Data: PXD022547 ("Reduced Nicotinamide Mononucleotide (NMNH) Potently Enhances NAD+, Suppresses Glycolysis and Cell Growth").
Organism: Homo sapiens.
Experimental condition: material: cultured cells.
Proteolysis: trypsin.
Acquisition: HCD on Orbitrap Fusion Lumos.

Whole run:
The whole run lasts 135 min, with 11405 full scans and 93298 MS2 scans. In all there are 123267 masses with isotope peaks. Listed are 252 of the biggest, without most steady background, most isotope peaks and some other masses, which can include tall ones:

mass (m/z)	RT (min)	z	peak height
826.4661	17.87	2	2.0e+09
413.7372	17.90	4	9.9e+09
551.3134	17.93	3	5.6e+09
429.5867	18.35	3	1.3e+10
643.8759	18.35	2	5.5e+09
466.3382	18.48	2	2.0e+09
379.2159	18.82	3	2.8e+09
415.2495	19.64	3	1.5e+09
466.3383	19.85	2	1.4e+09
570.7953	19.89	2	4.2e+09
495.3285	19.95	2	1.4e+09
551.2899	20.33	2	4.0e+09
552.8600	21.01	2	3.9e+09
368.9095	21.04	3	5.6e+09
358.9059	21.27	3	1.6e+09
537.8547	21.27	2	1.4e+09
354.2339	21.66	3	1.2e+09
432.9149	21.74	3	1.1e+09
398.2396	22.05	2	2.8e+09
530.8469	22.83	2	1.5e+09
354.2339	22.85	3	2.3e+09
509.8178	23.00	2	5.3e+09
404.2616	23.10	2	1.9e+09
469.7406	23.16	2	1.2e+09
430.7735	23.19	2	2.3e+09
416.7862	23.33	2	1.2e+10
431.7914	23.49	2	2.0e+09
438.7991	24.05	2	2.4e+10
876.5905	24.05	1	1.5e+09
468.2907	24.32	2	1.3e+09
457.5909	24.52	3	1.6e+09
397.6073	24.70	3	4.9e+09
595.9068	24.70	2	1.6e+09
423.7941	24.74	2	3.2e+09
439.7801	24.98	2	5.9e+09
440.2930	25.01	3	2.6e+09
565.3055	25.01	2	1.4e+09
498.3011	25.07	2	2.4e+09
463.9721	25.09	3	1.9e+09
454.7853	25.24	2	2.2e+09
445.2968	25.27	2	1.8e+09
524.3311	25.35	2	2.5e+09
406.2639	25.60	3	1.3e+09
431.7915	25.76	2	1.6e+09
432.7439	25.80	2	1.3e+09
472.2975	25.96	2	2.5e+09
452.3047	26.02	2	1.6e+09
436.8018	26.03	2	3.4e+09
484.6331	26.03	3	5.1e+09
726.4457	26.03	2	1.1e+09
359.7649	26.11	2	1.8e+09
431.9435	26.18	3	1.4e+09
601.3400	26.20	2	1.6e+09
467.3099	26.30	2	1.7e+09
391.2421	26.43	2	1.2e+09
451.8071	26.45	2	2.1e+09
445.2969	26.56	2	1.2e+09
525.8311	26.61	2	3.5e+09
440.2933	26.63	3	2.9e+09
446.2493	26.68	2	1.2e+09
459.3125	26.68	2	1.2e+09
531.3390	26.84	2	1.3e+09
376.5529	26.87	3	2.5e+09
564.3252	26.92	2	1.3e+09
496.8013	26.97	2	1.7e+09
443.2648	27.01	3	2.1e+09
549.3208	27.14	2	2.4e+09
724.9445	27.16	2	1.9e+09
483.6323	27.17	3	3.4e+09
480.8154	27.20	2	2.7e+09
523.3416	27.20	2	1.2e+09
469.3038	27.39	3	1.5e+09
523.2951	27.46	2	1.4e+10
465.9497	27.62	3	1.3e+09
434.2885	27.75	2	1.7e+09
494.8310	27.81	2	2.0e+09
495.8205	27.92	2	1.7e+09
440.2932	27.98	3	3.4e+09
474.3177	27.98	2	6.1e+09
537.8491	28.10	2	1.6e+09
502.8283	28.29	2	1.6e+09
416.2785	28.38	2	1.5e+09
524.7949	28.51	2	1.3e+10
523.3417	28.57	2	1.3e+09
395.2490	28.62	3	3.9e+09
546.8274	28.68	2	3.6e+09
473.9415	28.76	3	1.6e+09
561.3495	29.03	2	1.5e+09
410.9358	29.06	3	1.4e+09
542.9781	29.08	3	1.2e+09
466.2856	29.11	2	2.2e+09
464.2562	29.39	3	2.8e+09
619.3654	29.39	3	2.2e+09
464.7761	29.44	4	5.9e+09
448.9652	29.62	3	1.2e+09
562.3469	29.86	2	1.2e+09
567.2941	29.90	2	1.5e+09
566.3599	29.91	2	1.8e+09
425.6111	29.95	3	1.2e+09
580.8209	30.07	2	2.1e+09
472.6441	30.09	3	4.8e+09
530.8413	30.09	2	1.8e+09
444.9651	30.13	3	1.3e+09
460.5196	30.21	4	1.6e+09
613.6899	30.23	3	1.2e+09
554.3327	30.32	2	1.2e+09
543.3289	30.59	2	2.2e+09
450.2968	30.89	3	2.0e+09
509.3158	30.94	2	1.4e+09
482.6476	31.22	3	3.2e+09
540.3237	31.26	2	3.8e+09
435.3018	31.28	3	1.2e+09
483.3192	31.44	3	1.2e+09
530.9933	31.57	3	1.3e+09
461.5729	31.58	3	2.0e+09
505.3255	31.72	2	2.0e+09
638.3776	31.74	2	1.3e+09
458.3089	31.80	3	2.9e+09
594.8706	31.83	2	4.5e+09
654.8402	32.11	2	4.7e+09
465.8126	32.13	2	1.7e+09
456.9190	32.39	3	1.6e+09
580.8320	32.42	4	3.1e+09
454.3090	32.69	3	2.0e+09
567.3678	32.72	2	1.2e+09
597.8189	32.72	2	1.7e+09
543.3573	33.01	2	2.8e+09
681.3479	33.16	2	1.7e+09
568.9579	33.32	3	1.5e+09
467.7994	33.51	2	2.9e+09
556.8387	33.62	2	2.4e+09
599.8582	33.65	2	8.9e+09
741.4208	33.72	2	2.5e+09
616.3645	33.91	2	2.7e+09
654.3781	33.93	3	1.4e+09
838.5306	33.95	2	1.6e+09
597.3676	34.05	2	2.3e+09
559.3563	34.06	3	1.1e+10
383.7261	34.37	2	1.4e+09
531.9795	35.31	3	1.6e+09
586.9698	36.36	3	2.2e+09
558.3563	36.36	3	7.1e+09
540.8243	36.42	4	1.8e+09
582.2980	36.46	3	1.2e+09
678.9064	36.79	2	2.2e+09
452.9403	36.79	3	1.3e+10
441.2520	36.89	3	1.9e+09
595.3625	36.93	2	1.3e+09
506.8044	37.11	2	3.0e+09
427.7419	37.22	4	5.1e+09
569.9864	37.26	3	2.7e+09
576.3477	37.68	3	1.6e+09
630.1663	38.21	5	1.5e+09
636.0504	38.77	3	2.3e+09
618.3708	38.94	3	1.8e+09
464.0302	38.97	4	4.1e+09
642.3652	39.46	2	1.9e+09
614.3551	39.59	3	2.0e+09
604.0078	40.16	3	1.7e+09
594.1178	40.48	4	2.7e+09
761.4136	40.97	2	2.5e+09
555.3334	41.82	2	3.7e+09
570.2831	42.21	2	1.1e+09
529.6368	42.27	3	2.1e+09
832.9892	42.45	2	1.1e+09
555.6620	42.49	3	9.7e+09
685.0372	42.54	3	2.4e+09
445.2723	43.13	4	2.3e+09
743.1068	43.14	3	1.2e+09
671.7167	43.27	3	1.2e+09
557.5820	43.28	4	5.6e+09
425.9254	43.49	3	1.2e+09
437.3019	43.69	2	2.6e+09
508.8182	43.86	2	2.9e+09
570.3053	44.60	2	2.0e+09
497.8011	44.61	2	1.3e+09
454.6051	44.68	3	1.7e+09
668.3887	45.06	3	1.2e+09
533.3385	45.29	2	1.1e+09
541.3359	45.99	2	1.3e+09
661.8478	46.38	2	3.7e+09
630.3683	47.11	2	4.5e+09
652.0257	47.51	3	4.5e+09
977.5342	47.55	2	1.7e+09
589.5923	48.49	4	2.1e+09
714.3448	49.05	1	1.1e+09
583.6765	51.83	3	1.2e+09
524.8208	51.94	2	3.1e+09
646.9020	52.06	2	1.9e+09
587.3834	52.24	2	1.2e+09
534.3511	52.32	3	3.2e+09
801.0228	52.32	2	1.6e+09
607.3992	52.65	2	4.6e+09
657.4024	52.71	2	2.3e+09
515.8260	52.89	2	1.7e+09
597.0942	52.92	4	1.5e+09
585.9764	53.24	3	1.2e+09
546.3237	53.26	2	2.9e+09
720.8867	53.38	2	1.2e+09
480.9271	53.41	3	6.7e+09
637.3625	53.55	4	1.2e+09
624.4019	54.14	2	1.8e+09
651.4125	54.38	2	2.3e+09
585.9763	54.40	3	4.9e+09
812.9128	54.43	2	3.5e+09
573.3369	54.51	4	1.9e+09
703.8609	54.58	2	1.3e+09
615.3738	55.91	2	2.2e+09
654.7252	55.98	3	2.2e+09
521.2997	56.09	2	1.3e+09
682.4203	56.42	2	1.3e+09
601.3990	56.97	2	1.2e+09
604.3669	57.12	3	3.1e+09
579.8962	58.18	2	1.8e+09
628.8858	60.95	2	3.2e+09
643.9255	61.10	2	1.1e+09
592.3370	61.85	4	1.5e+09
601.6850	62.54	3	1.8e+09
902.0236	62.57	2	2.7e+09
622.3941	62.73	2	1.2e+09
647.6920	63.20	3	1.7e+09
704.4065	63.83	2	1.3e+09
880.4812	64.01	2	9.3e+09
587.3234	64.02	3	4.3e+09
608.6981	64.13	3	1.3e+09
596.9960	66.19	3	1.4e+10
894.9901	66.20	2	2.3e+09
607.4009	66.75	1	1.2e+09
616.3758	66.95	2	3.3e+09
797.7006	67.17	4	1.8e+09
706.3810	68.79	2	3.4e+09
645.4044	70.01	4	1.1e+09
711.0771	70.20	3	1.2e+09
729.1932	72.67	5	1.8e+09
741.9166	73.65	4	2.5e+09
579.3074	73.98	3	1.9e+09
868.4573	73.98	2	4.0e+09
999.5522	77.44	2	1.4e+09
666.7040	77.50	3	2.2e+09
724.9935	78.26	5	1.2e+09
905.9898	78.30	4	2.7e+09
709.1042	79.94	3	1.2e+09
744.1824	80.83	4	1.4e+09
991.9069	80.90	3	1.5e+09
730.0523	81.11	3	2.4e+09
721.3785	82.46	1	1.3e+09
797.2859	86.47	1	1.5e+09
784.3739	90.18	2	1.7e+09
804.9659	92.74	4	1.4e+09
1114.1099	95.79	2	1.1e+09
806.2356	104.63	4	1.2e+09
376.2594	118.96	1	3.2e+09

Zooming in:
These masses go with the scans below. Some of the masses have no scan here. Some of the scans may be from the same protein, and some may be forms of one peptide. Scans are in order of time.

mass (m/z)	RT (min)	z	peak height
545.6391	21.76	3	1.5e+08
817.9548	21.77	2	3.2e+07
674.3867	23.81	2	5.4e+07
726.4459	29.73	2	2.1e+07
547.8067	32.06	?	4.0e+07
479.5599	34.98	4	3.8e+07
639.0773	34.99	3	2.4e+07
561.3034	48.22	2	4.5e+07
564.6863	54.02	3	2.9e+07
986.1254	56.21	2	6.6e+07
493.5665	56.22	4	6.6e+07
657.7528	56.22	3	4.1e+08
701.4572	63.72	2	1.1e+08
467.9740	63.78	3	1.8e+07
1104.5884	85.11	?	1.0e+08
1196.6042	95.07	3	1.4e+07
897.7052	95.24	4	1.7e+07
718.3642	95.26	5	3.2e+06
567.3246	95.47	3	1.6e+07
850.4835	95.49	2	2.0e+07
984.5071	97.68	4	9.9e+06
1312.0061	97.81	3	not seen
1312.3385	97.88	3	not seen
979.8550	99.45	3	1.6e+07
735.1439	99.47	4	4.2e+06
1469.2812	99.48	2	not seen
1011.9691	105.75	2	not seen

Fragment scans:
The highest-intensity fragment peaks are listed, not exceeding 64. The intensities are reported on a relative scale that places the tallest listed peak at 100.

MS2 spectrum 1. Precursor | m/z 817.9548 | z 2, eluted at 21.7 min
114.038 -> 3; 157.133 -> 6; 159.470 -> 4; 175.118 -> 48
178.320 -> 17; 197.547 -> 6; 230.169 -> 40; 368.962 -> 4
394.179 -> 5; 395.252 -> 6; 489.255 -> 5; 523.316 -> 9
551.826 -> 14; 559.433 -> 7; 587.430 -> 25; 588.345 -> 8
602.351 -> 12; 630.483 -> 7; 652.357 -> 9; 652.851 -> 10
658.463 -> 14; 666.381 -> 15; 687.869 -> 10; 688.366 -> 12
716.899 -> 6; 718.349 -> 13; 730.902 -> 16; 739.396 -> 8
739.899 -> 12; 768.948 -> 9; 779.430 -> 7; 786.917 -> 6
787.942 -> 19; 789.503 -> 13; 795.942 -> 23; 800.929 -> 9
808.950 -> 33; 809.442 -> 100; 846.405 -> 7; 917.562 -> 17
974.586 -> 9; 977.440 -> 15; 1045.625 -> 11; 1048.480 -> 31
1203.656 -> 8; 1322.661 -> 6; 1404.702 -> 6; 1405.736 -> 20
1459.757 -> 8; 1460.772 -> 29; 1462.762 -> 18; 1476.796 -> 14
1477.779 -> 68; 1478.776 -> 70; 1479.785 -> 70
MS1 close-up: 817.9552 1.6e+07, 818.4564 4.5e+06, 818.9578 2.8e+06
Suggested sequence: (+229.16)-K(+229.16)AMQGAGTQER, 0.99
Peak labels: {"809.442": "p-NH3²⁺", "175.118": "y1", "230.169": "tag ion", "808.950": "p-H2O²⁺", "1048.480": "y10", "1460.772": "b10", "587.430": "b1", "917.562": "b4", "730.902": "b10²⁺", "977.440": "y9", "666.381": "b9²⁺", "551.826": "b7²⁺", "658.463": "b2", "789.503": "b3", "718.349": "y7", "602.351": "b8²⁺", "1045.625": "b6", "523.316": "b6²⁺", "974.586": "b5", "559.433": "a1", "846.405": "y8"}

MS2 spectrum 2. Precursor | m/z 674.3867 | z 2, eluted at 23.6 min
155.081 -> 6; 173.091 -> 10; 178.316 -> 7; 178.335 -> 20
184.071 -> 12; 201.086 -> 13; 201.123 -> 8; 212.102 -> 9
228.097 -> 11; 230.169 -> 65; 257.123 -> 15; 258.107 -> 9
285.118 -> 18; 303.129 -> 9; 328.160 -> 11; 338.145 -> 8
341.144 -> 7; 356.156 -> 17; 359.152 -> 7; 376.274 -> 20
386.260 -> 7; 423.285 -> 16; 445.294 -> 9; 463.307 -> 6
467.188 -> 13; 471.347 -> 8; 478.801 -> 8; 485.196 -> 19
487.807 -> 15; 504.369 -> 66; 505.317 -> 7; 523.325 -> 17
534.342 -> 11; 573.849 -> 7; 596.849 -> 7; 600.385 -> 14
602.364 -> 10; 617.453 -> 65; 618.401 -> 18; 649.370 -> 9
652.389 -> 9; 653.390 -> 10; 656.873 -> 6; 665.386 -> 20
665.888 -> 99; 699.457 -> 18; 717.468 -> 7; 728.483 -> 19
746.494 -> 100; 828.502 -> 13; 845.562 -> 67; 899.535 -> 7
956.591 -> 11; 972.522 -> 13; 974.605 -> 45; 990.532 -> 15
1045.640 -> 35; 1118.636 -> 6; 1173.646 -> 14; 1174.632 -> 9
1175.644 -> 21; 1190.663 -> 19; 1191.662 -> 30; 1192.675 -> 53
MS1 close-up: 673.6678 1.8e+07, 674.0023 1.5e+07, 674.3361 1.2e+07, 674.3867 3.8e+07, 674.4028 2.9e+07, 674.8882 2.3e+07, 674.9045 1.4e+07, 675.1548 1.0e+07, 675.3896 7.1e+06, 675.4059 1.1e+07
Suggested sequence: unknown

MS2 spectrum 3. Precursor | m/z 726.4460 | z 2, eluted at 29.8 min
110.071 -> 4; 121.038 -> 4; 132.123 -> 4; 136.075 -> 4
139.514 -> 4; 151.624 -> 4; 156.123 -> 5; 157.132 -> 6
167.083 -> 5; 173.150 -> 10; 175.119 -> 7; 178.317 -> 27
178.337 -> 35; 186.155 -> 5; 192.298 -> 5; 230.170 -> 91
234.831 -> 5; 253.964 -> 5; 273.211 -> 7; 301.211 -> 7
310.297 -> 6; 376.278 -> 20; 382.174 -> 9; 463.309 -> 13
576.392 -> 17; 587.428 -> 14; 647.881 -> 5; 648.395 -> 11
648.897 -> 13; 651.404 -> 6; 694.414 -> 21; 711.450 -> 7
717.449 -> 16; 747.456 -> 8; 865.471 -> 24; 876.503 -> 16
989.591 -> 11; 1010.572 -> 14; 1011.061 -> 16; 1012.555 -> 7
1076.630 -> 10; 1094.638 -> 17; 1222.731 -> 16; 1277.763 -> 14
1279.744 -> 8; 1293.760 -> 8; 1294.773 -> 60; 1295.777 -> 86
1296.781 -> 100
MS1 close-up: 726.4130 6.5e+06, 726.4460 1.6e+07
Suggested sequence: none found

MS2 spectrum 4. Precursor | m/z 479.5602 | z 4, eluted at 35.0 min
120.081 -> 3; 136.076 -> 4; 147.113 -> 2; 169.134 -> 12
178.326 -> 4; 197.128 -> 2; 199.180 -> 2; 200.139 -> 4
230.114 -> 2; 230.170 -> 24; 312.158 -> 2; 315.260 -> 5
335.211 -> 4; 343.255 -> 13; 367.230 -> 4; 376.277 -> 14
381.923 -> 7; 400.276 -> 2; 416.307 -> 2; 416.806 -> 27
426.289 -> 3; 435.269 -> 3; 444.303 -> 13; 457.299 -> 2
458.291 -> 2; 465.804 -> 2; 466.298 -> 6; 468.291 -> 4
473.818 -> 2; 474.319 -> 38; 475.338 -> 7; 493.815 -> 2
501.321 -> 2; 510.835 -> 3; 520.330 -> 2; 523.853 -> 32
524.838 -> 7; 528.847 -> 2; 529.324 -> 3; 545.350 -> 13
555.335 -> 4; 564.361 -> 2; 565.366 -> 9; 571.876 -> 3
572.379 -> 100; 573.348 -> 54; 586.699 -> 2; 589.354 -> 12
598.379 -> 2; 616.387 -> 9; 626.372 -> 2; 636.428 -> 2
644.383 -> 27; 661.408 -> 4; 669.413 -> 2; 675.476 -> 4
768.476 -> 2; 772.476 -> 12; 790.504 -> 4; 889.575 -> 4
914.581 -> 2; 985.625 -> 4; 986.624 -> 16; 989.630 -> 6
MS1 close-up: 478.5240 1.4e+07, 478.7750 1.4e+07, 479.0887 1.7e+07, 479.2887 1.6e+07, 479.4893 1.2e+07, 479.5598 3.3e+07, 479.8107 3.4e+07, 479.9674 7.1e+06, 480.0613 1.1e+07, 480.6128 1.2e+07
Suggested sequence: LTEAK(+229.16)PVDK(+229.16)VK(+229.16), 0.99
Peak labels: {"572.379": "y6²⁺", "474.319": "y4²⁺", "523.853": "y5²⁺", "416.806": "y3²⁺", "230.170": "tag ion", "376.277": "y1", "772.476": "b5", "381.923": "y6³⁺", "435.269": "b6²⁺", "312.158": "int. PVD", "669.413": "int. K(+229.16)PVD", "197.128": "b2-H2O", "465.804": "y4-NH3²⁺"}

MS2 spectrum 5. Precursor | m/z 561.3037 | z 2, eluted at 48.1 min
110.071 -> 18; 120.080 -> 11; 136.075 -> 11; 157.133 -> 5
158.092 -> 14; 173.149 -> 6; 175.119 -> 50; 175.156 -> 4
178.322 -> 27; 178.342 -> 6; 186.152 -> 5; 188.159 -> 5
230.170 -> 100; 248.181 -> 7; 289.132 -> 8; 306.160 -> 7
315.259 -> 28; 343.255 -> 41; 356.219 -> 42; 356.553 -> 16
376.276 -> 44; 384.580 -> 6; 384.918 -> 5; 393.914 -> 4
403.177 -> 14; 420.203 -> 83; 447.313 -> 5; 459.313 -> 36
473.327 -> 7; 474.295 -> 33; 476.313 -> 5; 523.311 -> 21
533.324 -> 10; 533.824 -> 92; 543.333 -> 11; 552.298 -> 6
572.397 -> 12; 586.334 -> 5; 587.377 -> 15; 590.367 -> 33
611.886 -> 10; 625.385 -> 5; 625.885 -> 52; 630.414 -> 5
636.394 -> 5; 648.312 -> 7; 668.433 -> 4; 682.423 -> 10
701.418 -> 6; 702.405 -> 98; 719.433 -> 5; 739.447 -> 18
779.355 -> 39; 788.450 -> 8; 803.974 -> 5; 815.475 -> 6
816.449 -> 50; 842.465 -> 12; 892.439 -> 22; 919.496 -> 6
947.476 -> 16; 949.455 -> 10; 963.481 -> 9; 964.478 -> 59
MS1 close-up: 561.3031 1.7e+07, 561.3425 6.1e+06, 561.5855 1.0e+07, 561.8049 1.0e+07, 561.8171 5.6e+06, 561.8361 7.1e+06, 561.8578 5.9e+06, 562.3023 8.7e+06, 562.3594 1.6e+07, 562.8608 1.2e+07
Suggested sequence: (+229.16)-IMLDNMR, 0.99
Peak labels: {"230.170": "tag ion", "702.405": "b4", "420.203": "y3", "175.119": "y1", "816.449": "b5", "343.255": "b1", "779.355": "y6", "474.295": "b2", "315.259": "a1", "587.377": "b3", "403.177": "y3-NH3", "158.092": "y1-NH3", "788.450": "a5", "289.132": "y2-NH3", "306.160": "y2", "648.312": "y5", "552.298": "p-H2O²⁺"}

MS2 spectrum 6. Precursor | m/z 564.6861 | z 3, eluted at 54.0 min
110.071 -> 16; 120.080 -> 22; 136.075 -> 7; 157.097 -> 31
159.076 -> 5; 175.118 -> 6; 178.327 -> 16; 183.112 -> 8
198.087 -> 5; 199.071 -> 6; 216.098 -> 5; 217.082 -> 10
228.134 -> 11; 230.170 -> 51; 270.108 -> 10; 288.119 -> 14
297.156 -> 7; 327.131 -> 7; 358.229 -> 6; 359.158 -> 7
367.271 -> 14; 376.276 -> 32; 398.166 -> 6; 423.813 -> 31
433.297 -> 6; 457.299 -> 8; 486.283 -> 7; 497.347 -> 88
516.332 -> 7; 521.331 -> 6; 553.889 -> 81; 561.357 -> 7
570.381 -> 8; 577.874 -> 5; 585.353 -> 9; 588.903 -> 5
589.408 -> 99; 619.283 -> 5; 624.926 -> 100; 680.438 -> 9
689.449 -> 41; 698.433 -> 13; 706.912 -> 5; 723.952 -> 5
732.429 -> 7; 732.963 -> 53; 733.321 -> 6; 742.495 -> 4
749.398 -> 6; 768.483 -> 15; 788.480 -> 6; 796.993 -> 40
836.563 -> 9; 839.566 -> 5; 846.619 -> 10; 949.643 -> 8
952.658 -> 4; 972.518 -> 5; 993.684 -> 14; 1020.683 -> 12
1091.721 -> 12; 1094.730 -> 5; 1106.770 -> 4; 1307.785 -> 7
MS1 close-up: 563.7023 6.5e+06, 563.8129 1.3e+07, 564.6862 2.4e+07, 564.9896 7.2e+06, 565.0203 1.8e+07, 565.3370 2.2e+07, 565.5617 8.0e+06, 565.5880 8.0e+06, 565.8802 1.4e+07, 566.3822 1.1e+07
Suggested sequence: VGASEAALFLK(+229.16)K(+229.16), 0.99
Peak labels: {"624.926": "y7²⁺", "589.408": "y6²⁺", "497.347": "y4²⁺", "553.889": "y5²⁺", "732.963": "y9²⁺", "230.170": "tag ion", "689.449": "y8²⁺", "796.993": "y11²⁺", "376.276": "y1", "157.097": "b2", "423.813": "y3²⁺", "120.080": "Imm-F", "768.483": "y10²⁺", "993.684": "y4", "367.271": "y2²⁺", "288.119": "int. ASE", "228.134": "b3", "270.108": "int. ASE-H2O", "846.619": "y3", "217.082": "int. SE", "680.438": "y8-H2O²⁺", "359.158": "int. ASEA", "297.156": "b4-H2O", "199.071": "int. SE-H2O", "788.480": "y11-NH3²⁺", "198.087": "int. GAS-H2O", "723.952": "y9-H2O²⁺", "216.098": "int. GAS", "159.076": "int. AS", "1106.770": "y5"}

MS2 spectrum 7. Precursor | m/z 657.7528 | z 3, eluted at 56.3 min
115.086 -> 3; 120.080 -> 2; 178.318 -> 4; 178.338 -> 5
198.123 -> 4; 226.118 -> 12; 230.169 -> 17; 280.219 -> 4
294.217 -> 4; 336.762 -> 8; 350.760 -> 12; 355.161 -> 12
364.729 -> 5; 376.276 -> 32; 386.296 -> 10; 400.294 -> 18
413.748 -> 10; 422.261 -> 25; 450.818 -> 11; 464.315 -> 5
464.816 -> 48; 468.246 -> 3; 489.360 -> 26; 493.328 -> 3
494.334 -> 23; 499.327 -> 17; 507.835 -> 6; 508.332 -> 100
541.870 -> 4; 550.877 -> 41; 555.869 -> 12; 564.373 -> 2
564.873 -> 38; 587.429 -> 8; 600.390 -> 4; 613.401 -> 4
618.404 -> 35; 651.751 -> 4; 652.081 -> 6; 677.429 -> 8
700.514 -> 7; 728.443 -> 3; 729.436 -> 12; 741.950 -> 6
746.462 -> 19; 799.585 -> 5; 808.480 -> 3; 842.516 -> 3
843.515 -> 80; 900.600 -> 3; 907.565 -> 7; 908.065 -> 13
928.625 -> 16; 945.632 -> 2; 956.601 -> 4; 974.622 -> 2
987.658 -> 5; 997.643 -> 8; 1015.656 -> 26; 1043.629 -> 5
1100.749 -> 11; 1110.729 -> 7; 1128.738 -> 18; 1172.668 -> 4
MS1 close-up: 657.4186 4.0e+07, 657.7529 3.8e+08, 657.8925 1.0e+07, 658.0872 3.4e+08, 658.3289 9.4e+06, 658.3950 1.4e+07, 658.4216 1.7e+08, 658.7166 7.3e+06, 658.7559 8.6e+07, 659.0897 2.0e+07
Suggested sequence: (+229.16)-K(+229.16)LVESLPQEIK(+229.16), 0.99
Peak labels: {"508.332": "b5²⁺", "843.515": "y5", "464.816": "b4²⁺", "564.873": "b6²⁺", "618.404": "y3", "376.276": "y1", "1015.656": "b5", "489.360": "y2", "422.261": "y5²⁺", "746.462": "y4", "1128.738": "b6", "400.294": "b3²⁺", "499.327": "b5-H2O²⁺", "230.169": "tag ion", "928.625": "b4", "350.760": "b2²⁺", "226.118": "int. PQ", "555.869": "b6-H2O²⁺", "729.436": "y4-NH3", "355.161": "int. PQE", "1100.749": "a6", "413.748": "y5-NH3²⁺", "587.429": "b1", "997.643": "b5-H2O", "677.429": "b8²⁺", "1110.729": "b6-H2O", "700.514": "b2", "652.081": "p-NH3³⁺", "741.950": "b9²⁺", "1043.629": "y7", "987.658": "a5", "364.729": "y4-H2O²⁺", "799.585": "b3", "294.217": "b1²⁺", "600.390": "y3-H2O", "613.401": "b7²⁺", "198.123": "int. PQ-CO", "1172.668": "y8", "956.601": "y6", "651.751": "p-H2O³⁺", "468.246": "int. LPQE"}

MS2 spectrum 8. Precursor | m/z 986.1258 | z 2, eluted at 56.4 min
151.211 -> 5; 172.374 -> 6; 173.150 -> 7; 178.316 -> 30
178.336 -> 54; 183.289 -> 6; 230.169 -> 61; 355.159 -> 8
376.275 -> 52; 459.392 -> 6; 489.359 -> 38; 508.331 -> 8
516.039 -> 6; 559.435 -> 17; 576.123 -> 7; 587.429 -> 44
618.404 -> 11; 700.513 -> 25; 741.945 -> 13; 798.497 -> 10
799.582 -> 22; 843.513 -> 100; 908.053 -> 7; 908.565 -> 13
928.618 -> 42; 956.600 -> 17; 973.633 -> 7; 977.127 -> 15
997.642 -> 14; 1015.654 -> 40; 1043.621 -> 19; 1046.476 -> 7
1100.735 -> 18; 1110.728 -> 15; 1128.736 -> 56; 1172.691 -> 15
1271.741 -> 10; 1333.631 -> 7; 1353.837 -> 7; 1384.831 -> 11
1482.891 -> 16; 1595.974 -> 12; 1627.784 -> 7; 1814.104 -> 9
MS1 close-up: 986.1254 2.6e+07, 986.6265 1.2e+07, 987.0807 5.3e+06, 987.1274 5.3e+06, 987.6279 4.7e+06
The same neutral mass as scan 7, in a different charge state and at about the same time. Shared peaks include scan 7's b6, b9²⁺, y1, y2, y3, y5, y6 and y7.
Suggested sequence: (+229.16)-K(+229.16)LVESLPQEIK(+229.16), 0.99
Peak labels: {"843.513": "y5", "230.169": "tag ion", "1128.736": "b6", "376.275": "y1", "587.429": "b1", "928.618": "b4", "1015.654": "b5", "489.359": "y2", "700.513": "b2", "799.582": "b3", "1043.621": "y7", "956.600": "y6", "559.435": "a1", "1482.891": "b9", "1110.728": "b6-H2O", "977.127": "p-H2O²⁺", "997.642": "b5-H2O", "741.945": "b9²⁺", "1595.974": "b10", "618.404": "y3", "1384.831": "y10", "798.497": "b10²⁺", "1271.741": "y9", "355.159": "int. PQE", "508.331": "b5²⁺", "1353.837": "b8"}

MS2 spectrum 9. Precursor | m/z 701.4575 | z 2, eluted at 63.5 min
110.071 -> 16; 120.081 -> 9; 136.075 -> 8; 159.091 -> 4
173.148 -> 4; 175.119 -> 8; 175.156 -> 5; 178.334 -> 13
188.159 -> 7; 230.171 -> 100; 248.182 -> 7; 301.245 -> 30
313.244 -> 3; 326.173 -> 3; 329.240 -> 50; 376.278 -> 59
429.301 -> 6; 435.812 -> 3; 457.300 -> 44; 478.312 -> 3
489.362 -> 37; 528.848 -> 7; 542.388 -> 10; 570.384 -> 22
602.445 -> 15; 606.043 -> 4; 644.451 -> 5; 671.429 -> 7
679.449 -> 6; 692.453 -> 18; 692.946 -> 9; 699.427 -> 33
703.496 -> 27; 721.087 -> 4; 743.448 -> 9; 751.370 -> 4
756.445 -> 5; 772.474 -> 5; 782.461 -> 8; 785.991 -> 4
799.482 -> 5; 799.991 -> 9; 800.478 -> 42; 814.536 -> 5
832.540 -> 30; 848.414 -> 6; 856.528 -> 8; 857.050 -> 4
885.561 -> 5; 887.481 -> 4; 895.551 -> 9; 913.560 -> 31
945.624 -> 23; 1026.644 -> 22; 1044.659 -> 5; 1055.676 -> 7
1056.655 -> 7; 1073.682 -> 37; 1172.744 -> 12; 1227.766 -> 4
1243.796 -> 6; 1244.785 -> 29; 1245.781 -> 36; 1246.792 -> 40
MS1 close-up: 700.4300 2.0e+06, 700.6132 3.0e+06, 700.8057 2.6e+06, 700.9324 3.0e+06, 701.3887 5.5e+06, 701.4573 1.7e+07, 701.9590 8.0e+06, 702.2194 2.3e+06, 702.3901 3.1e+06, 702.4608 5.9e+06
Suggested sequence: (+229.16)-VQLETIIK(+229.16), 0.99
Peak labels: {"230.171": "tag ion", "376.278": "y1", "329.240": "b1", "457.300": "b2", "800.478": "b5", "489.362": "y2", "1073.682": "y7", "699.427": "b4", "913.560": "b6", "301.245": "a1", "832.540": "y5", "703.496": "y4", "945.624": "y6", "1026.644": "b7", "570.384": "b3", "692.453": "p-H2O²⁺", "602.445": "y3", "542.388": "a3", "895.551": "b6-H2O", "692.946": "p-NH3²⁺", "782.461": "b5-H2O", "1055.676": "y7-H2O", "671.429": "a4", "1056.655": "y7-NH3", "429.301": "a2", "885.561": "a6"}

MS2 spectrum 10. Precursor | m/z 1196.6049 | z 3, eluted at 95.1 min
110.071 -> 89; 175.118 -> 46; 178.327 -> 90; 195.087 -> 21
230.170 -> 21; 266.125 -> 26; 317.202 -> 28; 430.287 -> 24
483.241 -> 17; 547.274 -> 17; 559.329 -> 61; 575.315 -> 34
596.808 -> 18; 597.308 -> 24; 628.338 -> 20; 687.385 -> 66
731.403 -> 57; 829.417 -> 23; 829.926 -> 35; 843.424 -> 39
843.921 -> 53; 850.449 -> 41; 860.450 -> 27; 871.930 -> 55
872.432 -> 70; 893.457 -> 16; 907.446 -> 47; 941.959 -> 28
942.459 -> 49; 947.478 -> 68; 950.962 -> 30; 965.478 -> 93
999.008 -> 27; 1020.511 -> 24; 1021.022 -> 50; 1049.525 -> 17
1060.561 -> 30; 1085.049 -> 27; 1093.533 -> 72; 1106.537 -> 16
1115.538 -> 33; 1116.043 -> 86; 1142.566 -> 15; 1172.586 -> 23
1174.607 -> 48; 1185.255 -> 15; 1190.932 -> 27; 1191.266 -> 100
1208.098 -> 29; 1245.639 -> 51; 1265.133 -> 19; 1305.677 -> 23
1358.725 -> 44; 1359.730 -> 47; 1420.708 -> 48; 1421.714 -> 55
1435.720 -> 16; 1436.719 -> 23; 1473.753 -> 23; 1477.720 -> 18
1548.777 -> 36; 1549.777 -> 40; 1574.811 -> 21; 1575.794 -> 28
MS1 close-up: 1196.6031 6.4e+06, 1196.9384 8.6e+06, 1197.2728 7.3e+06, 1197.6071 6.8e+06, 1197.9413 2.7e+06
Suggested sequence: (+229.16)-SLEQYDQVLDGAHGASLTDLANLSEGVSLAER, 0.99
Peak labels: {"1191.266": "p-NH3³⁺ iso1", "965.478": "b6", "110.071": "Imm-H", "1116.043": "b19²⁺ iso1", "1093.533": "b7", "872.432": "b14²⁺ iso1", "947.478": "y9", "687.385": "b4", "559.329": "b3", "731.403": "y7", "1421.714": "b10 iso1", "871.930": "b14²⁺", "843.921": "b13²⁺ iso1", "1245.639": "y12", "1021.022": "y20²⁺ iso1", "942.459": "b16-NH3²⁺", "1420.708": "b10", "1174.607": "y11", "1359.730": "y13 iso1", "907.446": "b15²⁺", "175.118": "y1", "1358.725": "y13", "850.449": "b5", "1549.777": "b12 iso1", "843.424": "b13²⁺", "1548.777": "b12", "575.315": "y5", "1115.538": "b19²⁺", "1060.561": "y10", "950.962": "b16²⁺", "941.959": "b16-H2O²⁺", "317.202": "b1", "1190.932": "p-NH3³⁺", "860.450": "y8", "266.125": "int. GAH", "1020.511": "y20²⁺", "430.287": "b2", "1473.753": "y14", "1305.677": "b9", "195.087": "int. HG", "1574.811": "y15", "230.170": "tag ion", "1477.720": "b11", "1049.525": "b18-NH3²⁺", "1106.537": "b19-H2O²⁺"}

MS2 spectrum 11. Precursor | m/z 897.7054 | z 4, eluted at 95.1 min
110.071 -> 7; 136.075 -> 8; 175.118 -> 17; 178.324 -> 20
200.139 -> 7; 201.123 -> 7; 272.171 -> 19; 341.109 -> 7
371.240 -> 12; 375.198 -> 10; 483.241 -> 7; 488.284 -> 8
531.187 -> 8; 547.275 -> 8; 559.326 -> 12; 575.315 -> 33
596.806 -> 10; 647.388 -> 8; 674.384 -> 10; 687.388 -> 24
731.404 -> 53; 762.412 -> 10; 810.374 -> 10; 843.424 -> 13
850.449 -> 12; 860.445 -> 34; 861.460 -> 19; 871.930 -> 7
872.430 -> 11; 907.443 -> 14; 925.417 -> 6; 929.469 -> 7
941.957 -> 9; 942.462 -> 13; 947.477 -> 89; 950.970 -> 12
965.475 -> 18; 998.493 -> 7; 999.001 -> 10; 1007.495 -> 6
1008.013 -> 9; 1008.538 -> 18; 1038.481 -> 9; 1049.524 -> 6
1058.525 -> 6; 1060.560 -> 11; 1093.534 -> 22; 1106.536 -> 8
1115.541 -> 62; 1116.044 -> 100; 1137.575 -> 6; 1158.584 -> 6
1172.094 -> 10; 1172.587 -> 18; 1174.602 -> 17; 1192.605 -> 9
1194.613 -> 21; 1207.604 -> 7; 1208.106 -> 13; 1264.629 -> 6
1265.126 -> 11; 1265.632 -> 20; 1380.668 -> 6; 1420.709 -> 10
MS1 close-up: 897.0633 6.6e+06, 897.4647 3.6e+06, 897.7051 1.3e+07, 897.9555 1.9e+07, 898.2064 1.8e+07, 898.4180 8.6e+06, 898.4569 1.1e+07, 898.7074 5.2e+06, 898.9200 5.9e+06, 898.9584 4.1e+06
The same neutral mass as scan 10, at another charge and at about the same time. Shared peaks include that scan's b19²⁺, y1, y5, y7, y8, y9, y10 and y11.
Suggested sequence: (+229.16)-SLEQYDQVLDGAHGASLTDLANLSEGVSLAER, 0.99
Peak labels: {"1116.044": "b19²⁺ iso1", "947.477": "y9", "1115.541": "b19²⁺", "731.404": "y7", "860.445": "y8", "575.315": "y5", "687.388": "b4", "1093.534": "b7", "1265.632": "b22²⁺ iso2", "1172.587": "b20²⁺ iso1", "965.475": "b6", "1174.602": "y11", "175.118": "y1", "907.443": "b15²⁺", "1208.106": "b21²⁺ iso1", "843.424": "b13²⁺", "942.462": "b16-NH3²⁺", "559.326": "b3", "850.449": "b5", "950.970": "b16²⁺", "1265.126": "b22²⁺ iso1", "1060.560": "y10", "872.430": "b14²⁺ iso1", "674.384": "y6", "375.198": "y3", "1172.094": "b20²⁺", "999.001": "b17-NH3²⁺", "1420.709": "b10", "1192.605": "b8", "941.957": "b16-H2O²⁺", "488.284": "y4", "1106.536": "b19-H2O²⁺", "136.075": "Imm-Y", "1207.604": "b21²⁺", "201.123": "int. SL", "929.469": "y9-H2O", "871.930": "b14²⁺", "998.493": "b17-H2O²⁺", "110.071": "Imm-H", "1264.629": "b22²⁺", "1007.495": "b17²⁺", "1049.524": "b18-NH3²⁺"}

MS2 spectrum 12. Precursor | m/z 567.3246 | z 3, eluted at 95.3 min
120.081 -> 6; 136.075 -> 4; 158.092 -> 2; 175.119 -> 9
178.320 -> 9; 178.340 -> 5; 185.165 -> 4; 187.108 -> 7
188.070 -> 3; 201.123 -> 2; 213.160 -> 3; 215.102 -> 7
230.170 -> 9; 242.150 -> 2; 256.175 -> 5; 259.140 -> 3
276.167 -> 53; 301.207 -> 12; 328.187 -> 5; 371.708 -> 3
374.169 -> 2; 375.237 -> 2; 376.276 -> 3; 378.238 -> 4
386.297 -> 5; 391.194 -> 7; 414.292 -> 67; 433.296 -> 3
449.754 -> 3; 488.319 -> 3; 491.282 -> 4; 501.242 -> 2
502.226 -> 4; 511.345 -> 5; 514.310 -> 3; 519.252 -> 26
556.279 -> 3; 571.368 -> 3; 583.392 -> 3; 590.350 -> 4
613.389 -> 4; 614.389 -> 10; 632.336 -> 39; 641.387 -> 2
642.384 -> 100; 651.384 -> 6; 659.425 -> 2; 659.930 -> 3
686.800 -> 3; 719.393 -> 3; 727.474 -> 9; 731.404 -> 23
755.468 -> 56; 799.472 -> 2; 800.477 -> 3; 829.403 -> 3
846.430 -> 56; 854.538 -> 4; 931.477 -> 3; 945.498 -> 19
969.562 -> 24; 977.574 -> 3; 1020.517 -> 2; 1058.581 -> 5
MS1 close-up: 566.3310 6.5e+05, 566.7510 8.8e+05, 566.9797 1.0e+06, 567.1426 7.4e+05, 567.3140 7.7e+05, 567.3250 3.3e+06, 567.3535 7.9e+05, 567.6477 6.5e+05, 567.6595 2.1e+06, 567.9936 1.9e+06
Suggested sequence: (+229.16)-AIPMLVDVLQDTR, 0.99
Peak labels: {"642.384": "b4", "414.292": "b2", "755.468": "b5", "846.430": "y7", "276.167": "y2", "632.336": "y5", "519.252": "y4", "969.562": "b7", "731.404": "y6", "945.498": "y8", "301.207": "b1", "614.389": "a4", "727.474": "a5", "230.170": "tag ion", "175.119": "y1", "391.194": "y3", "215.102": "int. VD", "187.108": "int. VD-CO", "386.297": "a2", "1058.581": "y9", "328.187": "int. LVD", "511.345": "b3", "854.538": "b6", "185.165": "int. LV-CO", "502.226": "y4-NH3", "259.140": "y2-NH3", "829.403": "y7-NH3", "556.279": "int. PMLVD", "213.160": "int. LV", "242.150": "int. LQ", "374.169": "y3-NH3", "501.242": "y4-H2O", "158.092": "y1-NH3"}

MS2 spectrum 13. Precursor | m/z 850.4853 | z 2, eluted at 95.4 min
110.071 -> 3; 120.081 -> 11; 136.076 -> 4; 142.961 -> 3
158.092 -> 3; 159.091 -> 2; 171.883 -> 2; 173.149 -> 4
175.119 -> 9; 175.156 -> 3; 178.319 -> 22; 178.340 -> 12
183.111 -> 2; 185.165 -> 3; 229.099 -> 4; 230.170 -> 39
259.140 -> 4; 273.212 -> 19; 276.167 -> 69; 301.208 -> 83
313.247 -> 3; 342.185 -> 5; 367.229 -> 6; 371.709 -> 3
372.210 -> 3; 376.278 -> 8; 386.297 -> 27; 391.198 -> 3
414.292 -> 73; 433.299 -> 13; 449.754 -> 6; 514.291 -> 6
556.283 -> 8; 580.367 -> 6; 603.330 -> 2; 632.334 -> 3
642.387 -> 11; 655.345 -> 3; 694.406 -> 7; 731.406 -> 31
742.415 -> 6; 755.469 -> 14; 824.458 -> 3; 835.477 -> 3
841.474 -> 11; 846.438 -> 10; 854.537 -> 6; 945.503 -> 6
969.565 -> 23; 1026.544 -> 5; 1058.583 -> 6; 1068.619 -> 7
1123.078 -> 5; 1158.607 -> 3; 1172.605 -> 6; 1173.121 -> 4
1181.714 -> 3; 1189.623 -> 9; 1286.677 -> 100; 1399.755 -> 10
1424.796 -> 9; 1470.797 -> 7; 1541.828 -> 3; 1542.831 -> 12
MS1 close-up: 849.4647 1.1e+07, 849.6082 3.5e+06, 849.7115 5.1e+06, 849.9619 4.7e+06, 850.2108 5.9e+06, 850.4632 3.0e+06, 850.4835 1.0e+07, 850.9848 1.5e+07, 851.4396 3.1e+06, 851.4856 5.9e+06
Same neutral mass as scan 12, at another charge and at about the same time. The peaks in common include scan 12's y1, y2, y3, y5, y6, y7, y8 and y9.
Suggested sequence: (+229.16)-AIPMLVDVLQDTR, 0.99
Peak labels: {"1286.677": "y11", "301.208": "b1", "414.292": "b2", "276.167": "y2", "230.170": "tag ion", "731.406": "y6", "386.297": "a2", "969.565": "b7", "273.212": "a1", "755.469": "b5", "841.474": "p-H2O²⁺", "642.387": "b4", "1399.755": "y12", "846.438": "y7", "175.119": "y1", "1424.796": "b11", "1189.623": "y10", "556.283": "int. PMLVD", "1068.619": "b8", "854.537": "b6", "945.503": "y8", "1058.583": "y9", "1172.605": "y10-NH3", "342.185": "int. IPM", "259.140": "y2-NH3", "229.099": "int. PM", "1181.714": "b9", "391.198": "y3", "158.092": "y1-NH3", "632.334": "y5", "655.345": "int. PMLVDV"}

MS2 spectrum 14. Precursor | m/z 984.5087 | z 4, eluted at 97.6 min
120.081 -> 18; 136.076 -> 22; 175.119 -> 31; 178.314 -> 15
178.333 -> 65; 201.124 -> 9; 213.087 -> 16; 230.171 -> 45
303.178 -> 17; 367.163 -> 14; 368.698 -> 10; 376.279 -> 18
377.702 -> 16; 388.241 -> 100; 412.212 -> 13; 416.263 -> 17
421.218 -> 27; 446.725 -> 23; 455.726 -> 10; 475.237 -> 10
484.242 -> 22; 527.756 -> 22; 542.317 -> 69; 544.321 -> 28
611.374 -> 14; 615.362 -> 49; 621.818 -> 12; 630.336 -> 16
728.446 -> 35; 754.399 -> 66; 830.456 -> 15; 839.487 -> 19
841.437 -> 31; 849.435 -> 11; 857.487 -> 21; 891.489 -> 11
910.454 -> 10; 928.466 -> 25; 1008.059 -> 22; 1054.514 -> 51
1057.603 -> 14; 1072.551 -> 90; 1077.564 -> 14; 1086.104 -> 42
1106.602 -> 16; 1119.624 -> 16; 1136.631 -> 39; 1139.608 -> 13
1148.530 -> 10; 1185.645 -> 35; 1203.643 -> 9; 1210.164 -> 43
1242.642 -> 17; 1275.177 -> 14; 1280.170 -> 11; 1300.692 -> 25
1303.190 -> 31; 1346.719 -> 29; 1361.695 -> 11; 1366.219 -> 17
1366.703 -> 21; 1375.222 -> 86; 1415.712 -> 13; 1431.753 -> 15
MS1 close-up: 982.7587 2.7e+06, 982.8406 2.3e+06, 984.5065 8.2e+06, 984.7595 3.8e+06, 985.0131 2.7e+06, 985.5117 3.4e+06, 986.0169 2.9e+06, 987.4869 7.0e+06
Suggested sequence: (+229.16)-GTPGPDSSGSLGSGEFTGVK(+229.16)ELDDISQEIAQLQR selected as M+1, 0.99
Peak labels: {"388.241": "b2", "1375.222": "y23²⁺", "542.317": "b4", "754.399": "b6", "1054.514": "b10-H2O", "615.362": "y5", "230.171": "tag ion", "1210.164": "y19²⁺", "1086.104": "y17²⁺", "1136.631": "y18²⁺", "1185.645": "y10", "728.446": "y6", "175.119": "y1", "1303.190": "y21²⁺", "841.437": "b7", "1346.719": "y22²⁺", "544.321": "y4", "928.466": "b8", "1300.692": "y11", "1008.059": "y15²⁺", "857.487": "y7", "1366.703": "y23-NH3²⁺", "839.487": "y7-H2O", "120.081": "Imm-F", "1366.219": "y23-H2O²⁺", "303.178": "y2", "416.263": "y3", "1242.642": "b12", "213.087": "int. PD", "1431.753": "y24²⁺", "367.163": "int. PGPD", "1057.603": "y16²⁺", "1415.712": "y12", "910.454": "b8-H2O", "201.124": "int. SL"}

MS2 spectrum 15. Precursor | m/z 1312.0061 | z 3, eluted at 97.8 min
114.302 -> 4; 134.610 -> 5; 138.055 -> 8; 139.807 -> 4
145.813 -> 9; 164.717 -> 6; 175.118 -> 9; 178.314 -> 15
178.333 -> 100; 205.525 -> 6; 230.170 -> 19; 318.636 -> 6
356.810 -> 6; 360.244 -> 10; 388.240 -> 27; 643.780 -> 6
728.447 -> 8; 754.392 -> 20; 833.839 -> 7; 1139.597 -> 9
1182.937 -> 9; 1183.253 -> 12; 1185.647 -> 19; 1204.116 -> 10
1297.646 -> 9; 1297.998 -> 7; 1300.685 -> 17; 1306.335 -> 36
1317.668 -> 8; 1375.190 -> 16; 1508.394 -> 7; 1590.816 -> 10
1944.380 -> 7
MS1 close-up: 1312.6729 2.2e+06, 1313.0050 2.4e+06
Suggested sequence: (+229.16)-GTPGPDSSGSLGSGEFTGVK(+229.16)ELDDISQEIAQLQR, 0.60 / something unlisted, 0.40
Peak labels: {"1306.335": "p-NH3³⁺", "388.240": "b2", "754.392": "b6", "1185.647": "y10", "230.170": "tag ion", "1300.685": "y11", "1375.190": "b24²⁺", "360.244": "a2", "1590.816": "y28²⁺", "175.118": "y1", "1182.937": "y32³⁺", "1317.668": "b23²⁺", "728.447": "y6"}

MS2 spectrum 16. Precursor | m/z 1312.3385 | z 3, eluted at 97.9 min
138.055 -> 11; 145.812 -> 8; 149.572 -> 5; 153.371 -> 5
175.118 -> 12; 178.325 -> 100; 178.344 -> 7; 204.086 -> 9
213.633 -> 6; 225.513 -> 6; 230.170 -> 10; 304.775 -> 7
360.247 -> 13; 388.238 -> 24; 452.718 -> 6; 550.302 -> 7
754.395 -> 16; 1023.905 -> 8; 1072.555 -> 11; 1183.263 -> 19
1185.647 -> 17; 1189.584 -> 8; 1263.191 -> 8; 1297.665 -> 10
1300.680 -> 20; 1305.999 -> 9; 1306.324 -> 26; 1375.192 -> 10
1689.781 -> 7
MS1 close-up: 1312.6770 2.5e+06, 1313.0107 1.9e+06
Suggested sequence: (+229.16)-GTPGPDSSGSLGSGEFTGVK(+229.16)ELDDISQEIAQLQR selected as M+1, 0.60 / something unlisted, 0.40
Peak labels: {"1306.324": "p-NH3³⁺", "388.238": "b2", "1300.680": "y11", "1185.647": "y10", "754.395": "b6", "360.247": "a2", "175.118": "y1", "1072.555": "y9", "1375.192": "b24²⁺", "230.170": "tag ion", "1305.999": "p-H2O³⁺"}

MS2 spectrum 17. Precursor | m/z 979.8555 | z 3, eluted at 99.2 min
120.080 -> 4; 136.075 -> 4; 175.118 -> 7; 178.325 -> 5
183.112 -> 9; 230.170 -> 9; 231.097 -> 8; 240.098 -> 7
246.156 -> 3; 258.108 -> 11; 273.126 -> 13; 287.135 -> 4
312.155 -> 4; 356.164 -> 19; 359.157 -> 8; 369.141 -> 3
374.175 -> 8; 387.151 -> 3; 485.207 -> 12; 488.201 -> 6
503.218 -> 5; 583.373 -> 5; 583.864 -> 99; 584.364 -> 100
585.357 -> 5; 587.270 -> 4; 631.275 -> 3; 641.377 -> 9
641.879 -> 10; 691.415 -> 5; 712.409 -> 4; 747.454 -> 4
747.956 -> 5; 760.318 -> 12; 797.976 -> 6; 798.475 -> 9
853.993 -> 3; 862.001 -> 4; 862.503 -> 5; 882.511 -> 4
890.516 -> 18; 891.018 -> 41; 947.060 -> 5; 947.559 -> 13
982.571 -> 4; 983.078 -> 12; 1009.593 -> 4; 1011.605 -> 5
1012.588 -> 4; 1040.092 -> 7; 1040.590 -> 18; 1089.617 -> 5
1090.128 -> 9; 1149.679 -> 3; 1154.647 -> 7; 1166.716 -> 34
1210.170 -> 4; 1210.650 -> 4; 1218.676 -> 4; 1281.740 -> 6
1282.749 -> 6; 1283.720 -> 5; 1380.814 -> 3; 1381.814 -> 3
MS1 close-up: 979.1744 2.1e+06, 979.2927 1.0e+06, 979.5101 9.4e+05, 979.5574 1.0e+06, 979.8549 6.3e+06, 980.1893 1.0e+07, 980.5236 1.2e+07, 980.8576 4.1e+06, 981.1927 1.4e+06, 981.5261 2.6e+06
Suggested sequence: (+42.01)-MVTEQEVDAIGQTLVDPK(+229.16)QPLQAR, 0.99
Peak labels: {"584.364": "y8²⁺ iso1", "583.864": "y8²⁺", "1166.716": "y8", "356.164": "b3-H2O", "890.516": "y14²⁺", "273.126": "b2", "485.207": "b4-H2O", "760.318": "b6", "258.108": "int. EQ", "641.879": "y9²⁺ iso1", "641.377": "y9²⁺", "798.475": "y12²⁺ iso1", "230.170": "tag ion", "1090.128": "y18²⁺ iso1", "374.175": "b3", "359.157": "int. TEQ", "231.097": "int. TE", "175.118": "y1", "1040.092": "y17²⁺", "240.098": "int. EQ-H2O", "1282.749": "y9 iso1", "488.201": "int. TEQE", "1281.740": "y9", "797.976": "y12²⁺", "503.218": "b4", "583.373": "int. PK(+229.16)Q", "947.060": "y15²⁺", "862.503": "y13²⁺ iso1", "1089.617": "y18²⁺", "747.956": "y11²⁺ iso1", "712.409": "y6", "312.155": "int. VDP", "747.454": "y11²⁺", "862.001": "y13²⁺", "287.135": "int. GQT", "982.571": "y16²⁺", "387.151": "int. EQE", "631.275": "b5", "369.141": "int. EQE-H2O", "1381.814": "y10 iso1", "1380.814": "y10", "246.156": "y2"}

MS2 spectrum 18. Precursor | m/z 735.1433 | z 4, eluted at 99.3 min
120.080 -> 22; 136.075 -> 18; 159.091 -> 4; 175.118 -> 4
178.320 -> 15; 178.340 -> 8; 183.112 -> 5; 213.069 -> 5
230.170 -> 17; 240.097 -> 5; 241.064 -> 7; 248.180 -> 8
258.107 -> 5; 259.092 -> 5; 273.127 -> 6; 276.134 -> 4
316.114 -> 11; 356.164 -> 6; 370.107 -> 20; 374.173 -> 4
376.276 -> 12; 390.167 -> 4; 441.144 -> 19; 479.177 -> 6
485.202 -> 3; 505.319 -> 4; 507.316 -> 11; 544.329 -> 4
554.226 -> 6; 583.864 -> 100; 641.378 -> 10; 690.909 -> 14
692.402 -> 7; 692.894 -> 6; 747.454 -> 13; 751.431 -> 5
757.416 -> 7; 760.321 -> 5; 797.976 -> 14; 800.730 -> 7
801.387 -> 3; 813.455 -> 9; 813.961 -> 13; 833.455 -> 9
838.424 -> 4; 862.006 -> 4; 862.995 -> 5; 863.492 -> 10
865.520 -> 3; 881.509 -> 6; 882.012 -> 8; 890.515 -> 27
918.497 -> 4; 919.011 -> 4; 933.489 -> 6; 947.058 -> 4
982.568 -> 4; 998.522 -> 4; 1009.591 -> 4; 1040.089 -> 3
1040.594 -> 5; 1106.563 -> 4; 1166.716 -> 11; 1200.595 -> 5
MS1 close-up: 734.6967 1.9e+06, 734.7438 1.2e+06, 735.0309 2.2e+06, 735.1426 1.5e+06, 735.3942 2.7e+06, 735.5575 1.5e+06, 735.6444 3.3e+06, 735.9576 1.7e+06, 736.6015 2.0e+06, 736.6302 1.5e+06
Same neutral mass as scan 17, in a different charge state and at about the same time. The peaks in common include that scan's y9²⁺, y11²⁺, y12²⁺, y13²⁺, y14²⁺, y15²⁺, y16²⁺ and y17²⁺.
Suggested sequence: (+42.01)-MVTEQEVDAIGQTLVDPK(+229.16)QPLQAR, 0.99
Peak labels: {"583.864": "y8²⁺", "890.515": "y14²⁺", "230.170": "tag ion", "797.976": "y12²⁺", "690.909": "y10²⁺", "747.454": "y11²⁺", "1166.716": "y8", "641.378": "y9²⁺", "882.012": "y14-NH3²⁺", "881.509": "y14-H2O²⁺", "273.127": "b2", "356.164": "b3-H2O", "258.107": "int. EQ", "240.097": "int. EQ-H2O", "1040.594": "y17²⁺ iso1", "760.321": "b6", "175.118": "y1", "862.006": "y13²⁺", "947.058": "y15²⁺", "374.173": "b3", "982.568": "y16²⁺", "1040.089": "y17²⁺", "485.202": "b4-H2O"}

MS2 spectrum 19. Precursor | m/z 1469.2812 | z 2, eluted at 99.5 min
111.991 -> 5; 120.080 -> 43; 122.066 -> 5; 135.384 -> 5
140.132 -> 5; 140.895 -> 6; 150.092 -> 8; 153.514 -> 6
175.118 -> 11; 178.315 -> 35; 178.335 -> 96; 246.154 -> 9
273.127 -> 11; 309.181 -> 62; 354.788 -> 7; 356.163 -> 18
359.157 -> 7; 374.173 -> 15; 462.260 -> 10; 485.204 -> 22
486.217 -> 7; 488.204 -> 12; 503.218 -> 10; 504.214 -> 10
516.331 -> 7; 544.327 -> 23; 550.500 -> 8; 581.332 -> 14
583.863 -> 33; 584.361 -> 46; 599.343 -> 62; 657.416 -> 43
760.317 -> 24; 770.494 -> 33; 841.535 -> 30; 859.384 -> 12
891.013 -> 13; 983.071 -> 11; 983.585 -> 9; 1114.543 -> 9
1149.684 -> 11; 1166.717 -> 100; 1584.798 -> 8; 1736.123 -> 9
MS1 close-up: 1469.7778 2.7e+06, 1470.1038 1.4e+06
Same neutral mass as scan 17, at another charge and at about the same time. Recurring here: that scan's b2, b3, b4, b6, y1, y2 and y8.
Suggested sequence: (+42.01)-MVTEQEVDAIGQTLVDPK(+229.16)QPLQAR, 0.90
Peak labels: {"1166.717": "y8", "760.317": "b6", "485.204": "b4-H2O", "356.163": "b3-H2O", "374.173": "b3", "859.384": "b7", "273.127": "b2", "175.118": "y1", "1149.684": "y8-NH3", "503.218": "b4", "246.154": "y2", "486.217": "int. EQEV", "359.157": "int. TEQ"}

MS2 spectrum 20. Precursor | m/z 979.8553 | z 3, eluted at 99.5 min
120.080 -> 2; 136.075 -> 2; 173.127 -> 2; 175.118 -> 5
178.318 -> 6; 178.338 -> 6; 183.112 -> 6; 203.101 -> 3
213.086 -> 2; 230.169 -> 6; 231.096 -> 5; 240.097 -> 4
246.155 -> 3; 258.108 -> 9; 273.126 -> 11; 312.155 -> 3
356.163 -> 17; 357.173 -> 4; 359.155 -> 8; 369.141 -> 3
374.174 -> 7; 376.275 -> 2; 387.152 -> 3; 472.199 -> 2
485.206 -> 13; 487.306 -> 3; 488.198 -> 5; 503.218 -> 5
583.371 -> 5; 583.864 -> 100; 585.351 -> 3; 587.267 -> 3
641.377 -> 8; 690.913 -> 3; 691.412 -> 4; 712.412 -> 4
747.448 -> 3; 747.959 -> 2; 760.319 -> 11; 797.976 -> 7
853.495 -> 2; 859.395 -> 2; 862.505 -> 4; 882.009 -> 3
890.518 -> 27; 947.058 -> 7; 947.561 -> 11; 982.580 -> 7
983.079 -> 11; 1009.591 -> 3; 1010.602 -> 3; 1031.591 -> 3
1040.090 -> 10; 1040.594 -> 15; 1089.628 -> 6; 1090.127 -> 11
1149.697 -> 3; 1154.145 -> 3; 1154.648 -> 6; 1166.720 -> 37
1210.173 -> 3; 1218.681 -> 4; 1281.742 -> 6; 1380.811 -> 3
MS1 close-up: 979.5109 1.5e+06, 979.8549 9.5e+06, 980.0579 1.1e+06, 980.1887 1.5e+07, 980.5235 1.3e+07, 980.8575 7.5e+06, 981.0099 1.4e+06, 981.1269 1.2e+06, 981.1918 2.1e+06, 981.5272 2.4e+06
The same neutral mass as scan 18, in a different charge state and at about the same time. Shared peaks include that scan's y9²⁺, y10²⁺, y11²⁺, y12²⁺, y14²⁺, y15²⁺, y16²⁺ and y17²⁺.
Suggested sequence: (+42.01)-MVTEQEVDAIGQTLVDPK(+229.16)QPLQAR, 0.99
Peak labels: {"583.864": "y8²⁺", "1166.720": "y8", "890.518": "y14²⁺", "356.163": "b3-H2O", "1040.594": "y17²⁺ iso1", "485.206": "b4-H2O", "273.126": "b2", "947.561": "y15²⁺ iso1", "1090.127": "y18²⁺ iso1", "760.319": "b6", "983.079": "y16²⁺ iso1", "1040.090": "y17²⁺", "258.108": "int. EQ", "641.377": "y9²⁺", "359.155": "int. TEQ", "947.058": "y15²⁺", "797.976": "y12²⁺", "374.174": "b3", "982.580": "y16²⁺", "1154.648": "y19²⁺ iso1", "230.169": "tag ion", "1089.628": "y18²⁺", "1281.742": "y9", "503.218": "b4", "488.198": "int. TEQE", "175.118": "y1", "231.096": "int. TE", "712.412": "y6", "240.097": "int. EQ-H2O", "691.412": "y10²⁺ iso1", "1031.591": "y17-NH3²⁺", "203.101": "int. TE-CO", "690.913": "y10²⁺", "747.448": "y11²⁺", "882.009": "y14-NH3²⁺", "1380.811": "y10", "1154.145": "y19²⁺", "369.141": "int. EQE-H2O", "246.155": "y2", "1149.697": "y8-NH3", "487.306": "y4", "387.152": "int. EQE", "312.155": "int. VDP", "859.395": "b7", "213.086": "int. DP", "853.495": "y13-NH3²⁺"}

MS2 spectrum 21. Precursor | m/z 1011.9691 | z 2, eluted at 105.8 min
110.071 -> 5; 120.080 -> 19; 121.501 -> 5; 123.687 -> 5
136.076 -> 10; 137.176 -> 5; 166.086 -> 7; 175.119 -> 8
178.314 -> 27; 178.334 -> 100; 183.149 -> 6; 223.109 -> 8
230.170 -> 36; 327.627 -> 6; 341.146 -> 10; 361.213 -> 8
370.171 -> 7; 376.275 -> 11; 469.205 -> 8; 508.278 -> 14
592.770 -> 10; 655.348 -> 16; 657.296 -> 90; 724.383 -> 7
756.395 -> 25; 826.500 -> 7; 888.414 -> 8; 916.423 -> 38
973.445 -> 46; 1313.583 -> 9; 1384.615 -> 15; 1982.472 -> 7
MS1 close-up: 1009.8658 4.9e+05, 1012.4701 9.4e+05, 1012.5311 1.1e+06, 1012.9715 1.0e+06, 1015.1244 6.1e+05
Suggested sequence: (+229.16)-MFFTC(+57.02)GPNEAMVVSGF, 0.99
Peak labels: {"973.445": "b6", "916.423": "b5", "230.170": "tag ion", "756.395": "b4", "120.080": "Imm-F", "655.348": "b3", "1384.615": "b10", "508.278": "b2", "341.146": "int. PNE", "1313.583": "b9", "223.109": "y2", "361.213": "b1", "166.086": "y1"}

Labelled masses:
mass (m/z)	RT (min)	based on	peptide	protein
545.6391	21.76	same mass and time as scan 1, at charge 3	(+229.16)-K(+229.16)AMQGAGTQER	ANXA7
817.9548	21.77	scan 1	(+229.16)-K(+229.16)AMQGAGTQER	ANXA7
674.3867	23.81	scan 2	unlabelled	-
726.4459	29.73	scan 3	unlabelled	-
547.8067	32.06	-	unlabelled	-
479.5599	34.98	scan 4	LTEAK(+229.16)PVDK(+229.16)VK(+229.16)	MRPL12
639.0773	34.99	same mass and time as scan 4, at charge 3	LTEAK(+229.16)PVDK(+229.16)VK(+229.16)	MRPL12
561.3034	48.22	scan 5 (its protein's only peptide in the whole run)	(+229.16)-IMLDNMR	SCRN3 (rests on one peptide)
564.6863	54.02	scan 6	VGASEAALFLK(+229.16)K(+229.16)	EPS15L1
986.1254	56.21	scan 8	(+229.16)-K(+229.16)LVESLPQEIK(+229.16)	MRPL12
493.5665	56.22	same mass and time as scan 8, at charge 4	(+229.16)-K(+229.16)LVESLPQEIK(+229.16)	MRPL12
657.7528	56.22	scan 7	(+229.16)-K(+229.16)LVESLPQEIK(+229.16)	MRPL12
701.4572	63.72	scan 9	(+229.16)-VQLETIIK(+229.16)	EPS15L1
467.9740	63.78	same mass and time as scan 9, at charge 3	(+229.16)-VQLETIIK(+229.16)	EPS15L1
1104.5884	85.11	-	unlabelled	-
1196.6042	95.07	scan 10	(+229.16)-SLEQYDQVLDGAHGASLTDLANLSEGVSLAER	EPS15L1
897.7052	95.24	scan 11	(+229.16)-SLEQYDQVLDGAHGASLTDLANLSEGVSLAER	EPS15L1
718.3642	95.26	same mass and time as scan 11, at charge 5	(+229.16)-SLEQYDQVLDGAHGASLTDLANLSEGVSLAER	EPS15L1
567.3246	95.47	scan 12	(+229.16)-AIPMLVDVLQDTR	DOHH
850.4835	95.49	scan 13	(+229.16)-AIPMLVDVLQDTR	DOHH
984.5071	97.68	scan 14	(+229.16)-GTPGPDSSGSLGSGEFTGVK(+229.16)ELDDISQEIAQLQR selected as M+1	EPS15L1
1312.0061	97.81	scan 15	(+229.16)-GTPGPDSSGSLGSGEFTGVK(+229.16)ELDDISQEIAQLQR (uncertain)	EPS15L1, if the peptide is right
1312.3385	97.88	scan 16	(+229.16)-GTPGPDSSGSLGSGEFTGVK(+229.16)ELDDISQEIAQLQR selected as M+1 (uncertain)	EPS15L1, if the peptide is right
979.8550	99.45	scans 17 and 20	(+42.01)-MVTEQEVDAIGQTLVDPK(+229.16)QPLQAR	DOHH
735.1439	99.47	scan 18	(+42.01)-MVTEQEVDAIGQTLVDPK(+229.16)QPLQAR	DOHH
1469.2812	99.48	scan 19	(+42.01)-MVTEQEVDAIGQTLVDPK(+229.16)QPLQAR	DOHH
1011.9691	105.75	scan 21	(+229.16)-MFFTC(+57.02)GPNEAMVVSGF	FLOT1

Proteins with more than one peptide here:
- Scans 4, 7 and 8: 2 peptides of Large ribosomal subunit protein bL12m (MRPL12, P52815). These scans cover residues 134-144 and 163-173 of its 198 residues.
- Scans 6, 9, 10, 11 and 14: 4 peptides of Epidermal growth factor receptor substrate 15-like 1 (EPS15L1, Q9UBC2). These scans cover residues 34-45, 365-398, 524-531 and 560-591 of its 864 residues. Scans 15 and 16 may belong here too.
- Scans 12, 13, 17, 18, 19 and 20: 2 peptides of Deoxyhypusine hydroxylase (DOHH, Q9BU89). These scans cover residues 1-24 and 70-82 of its 302 residues.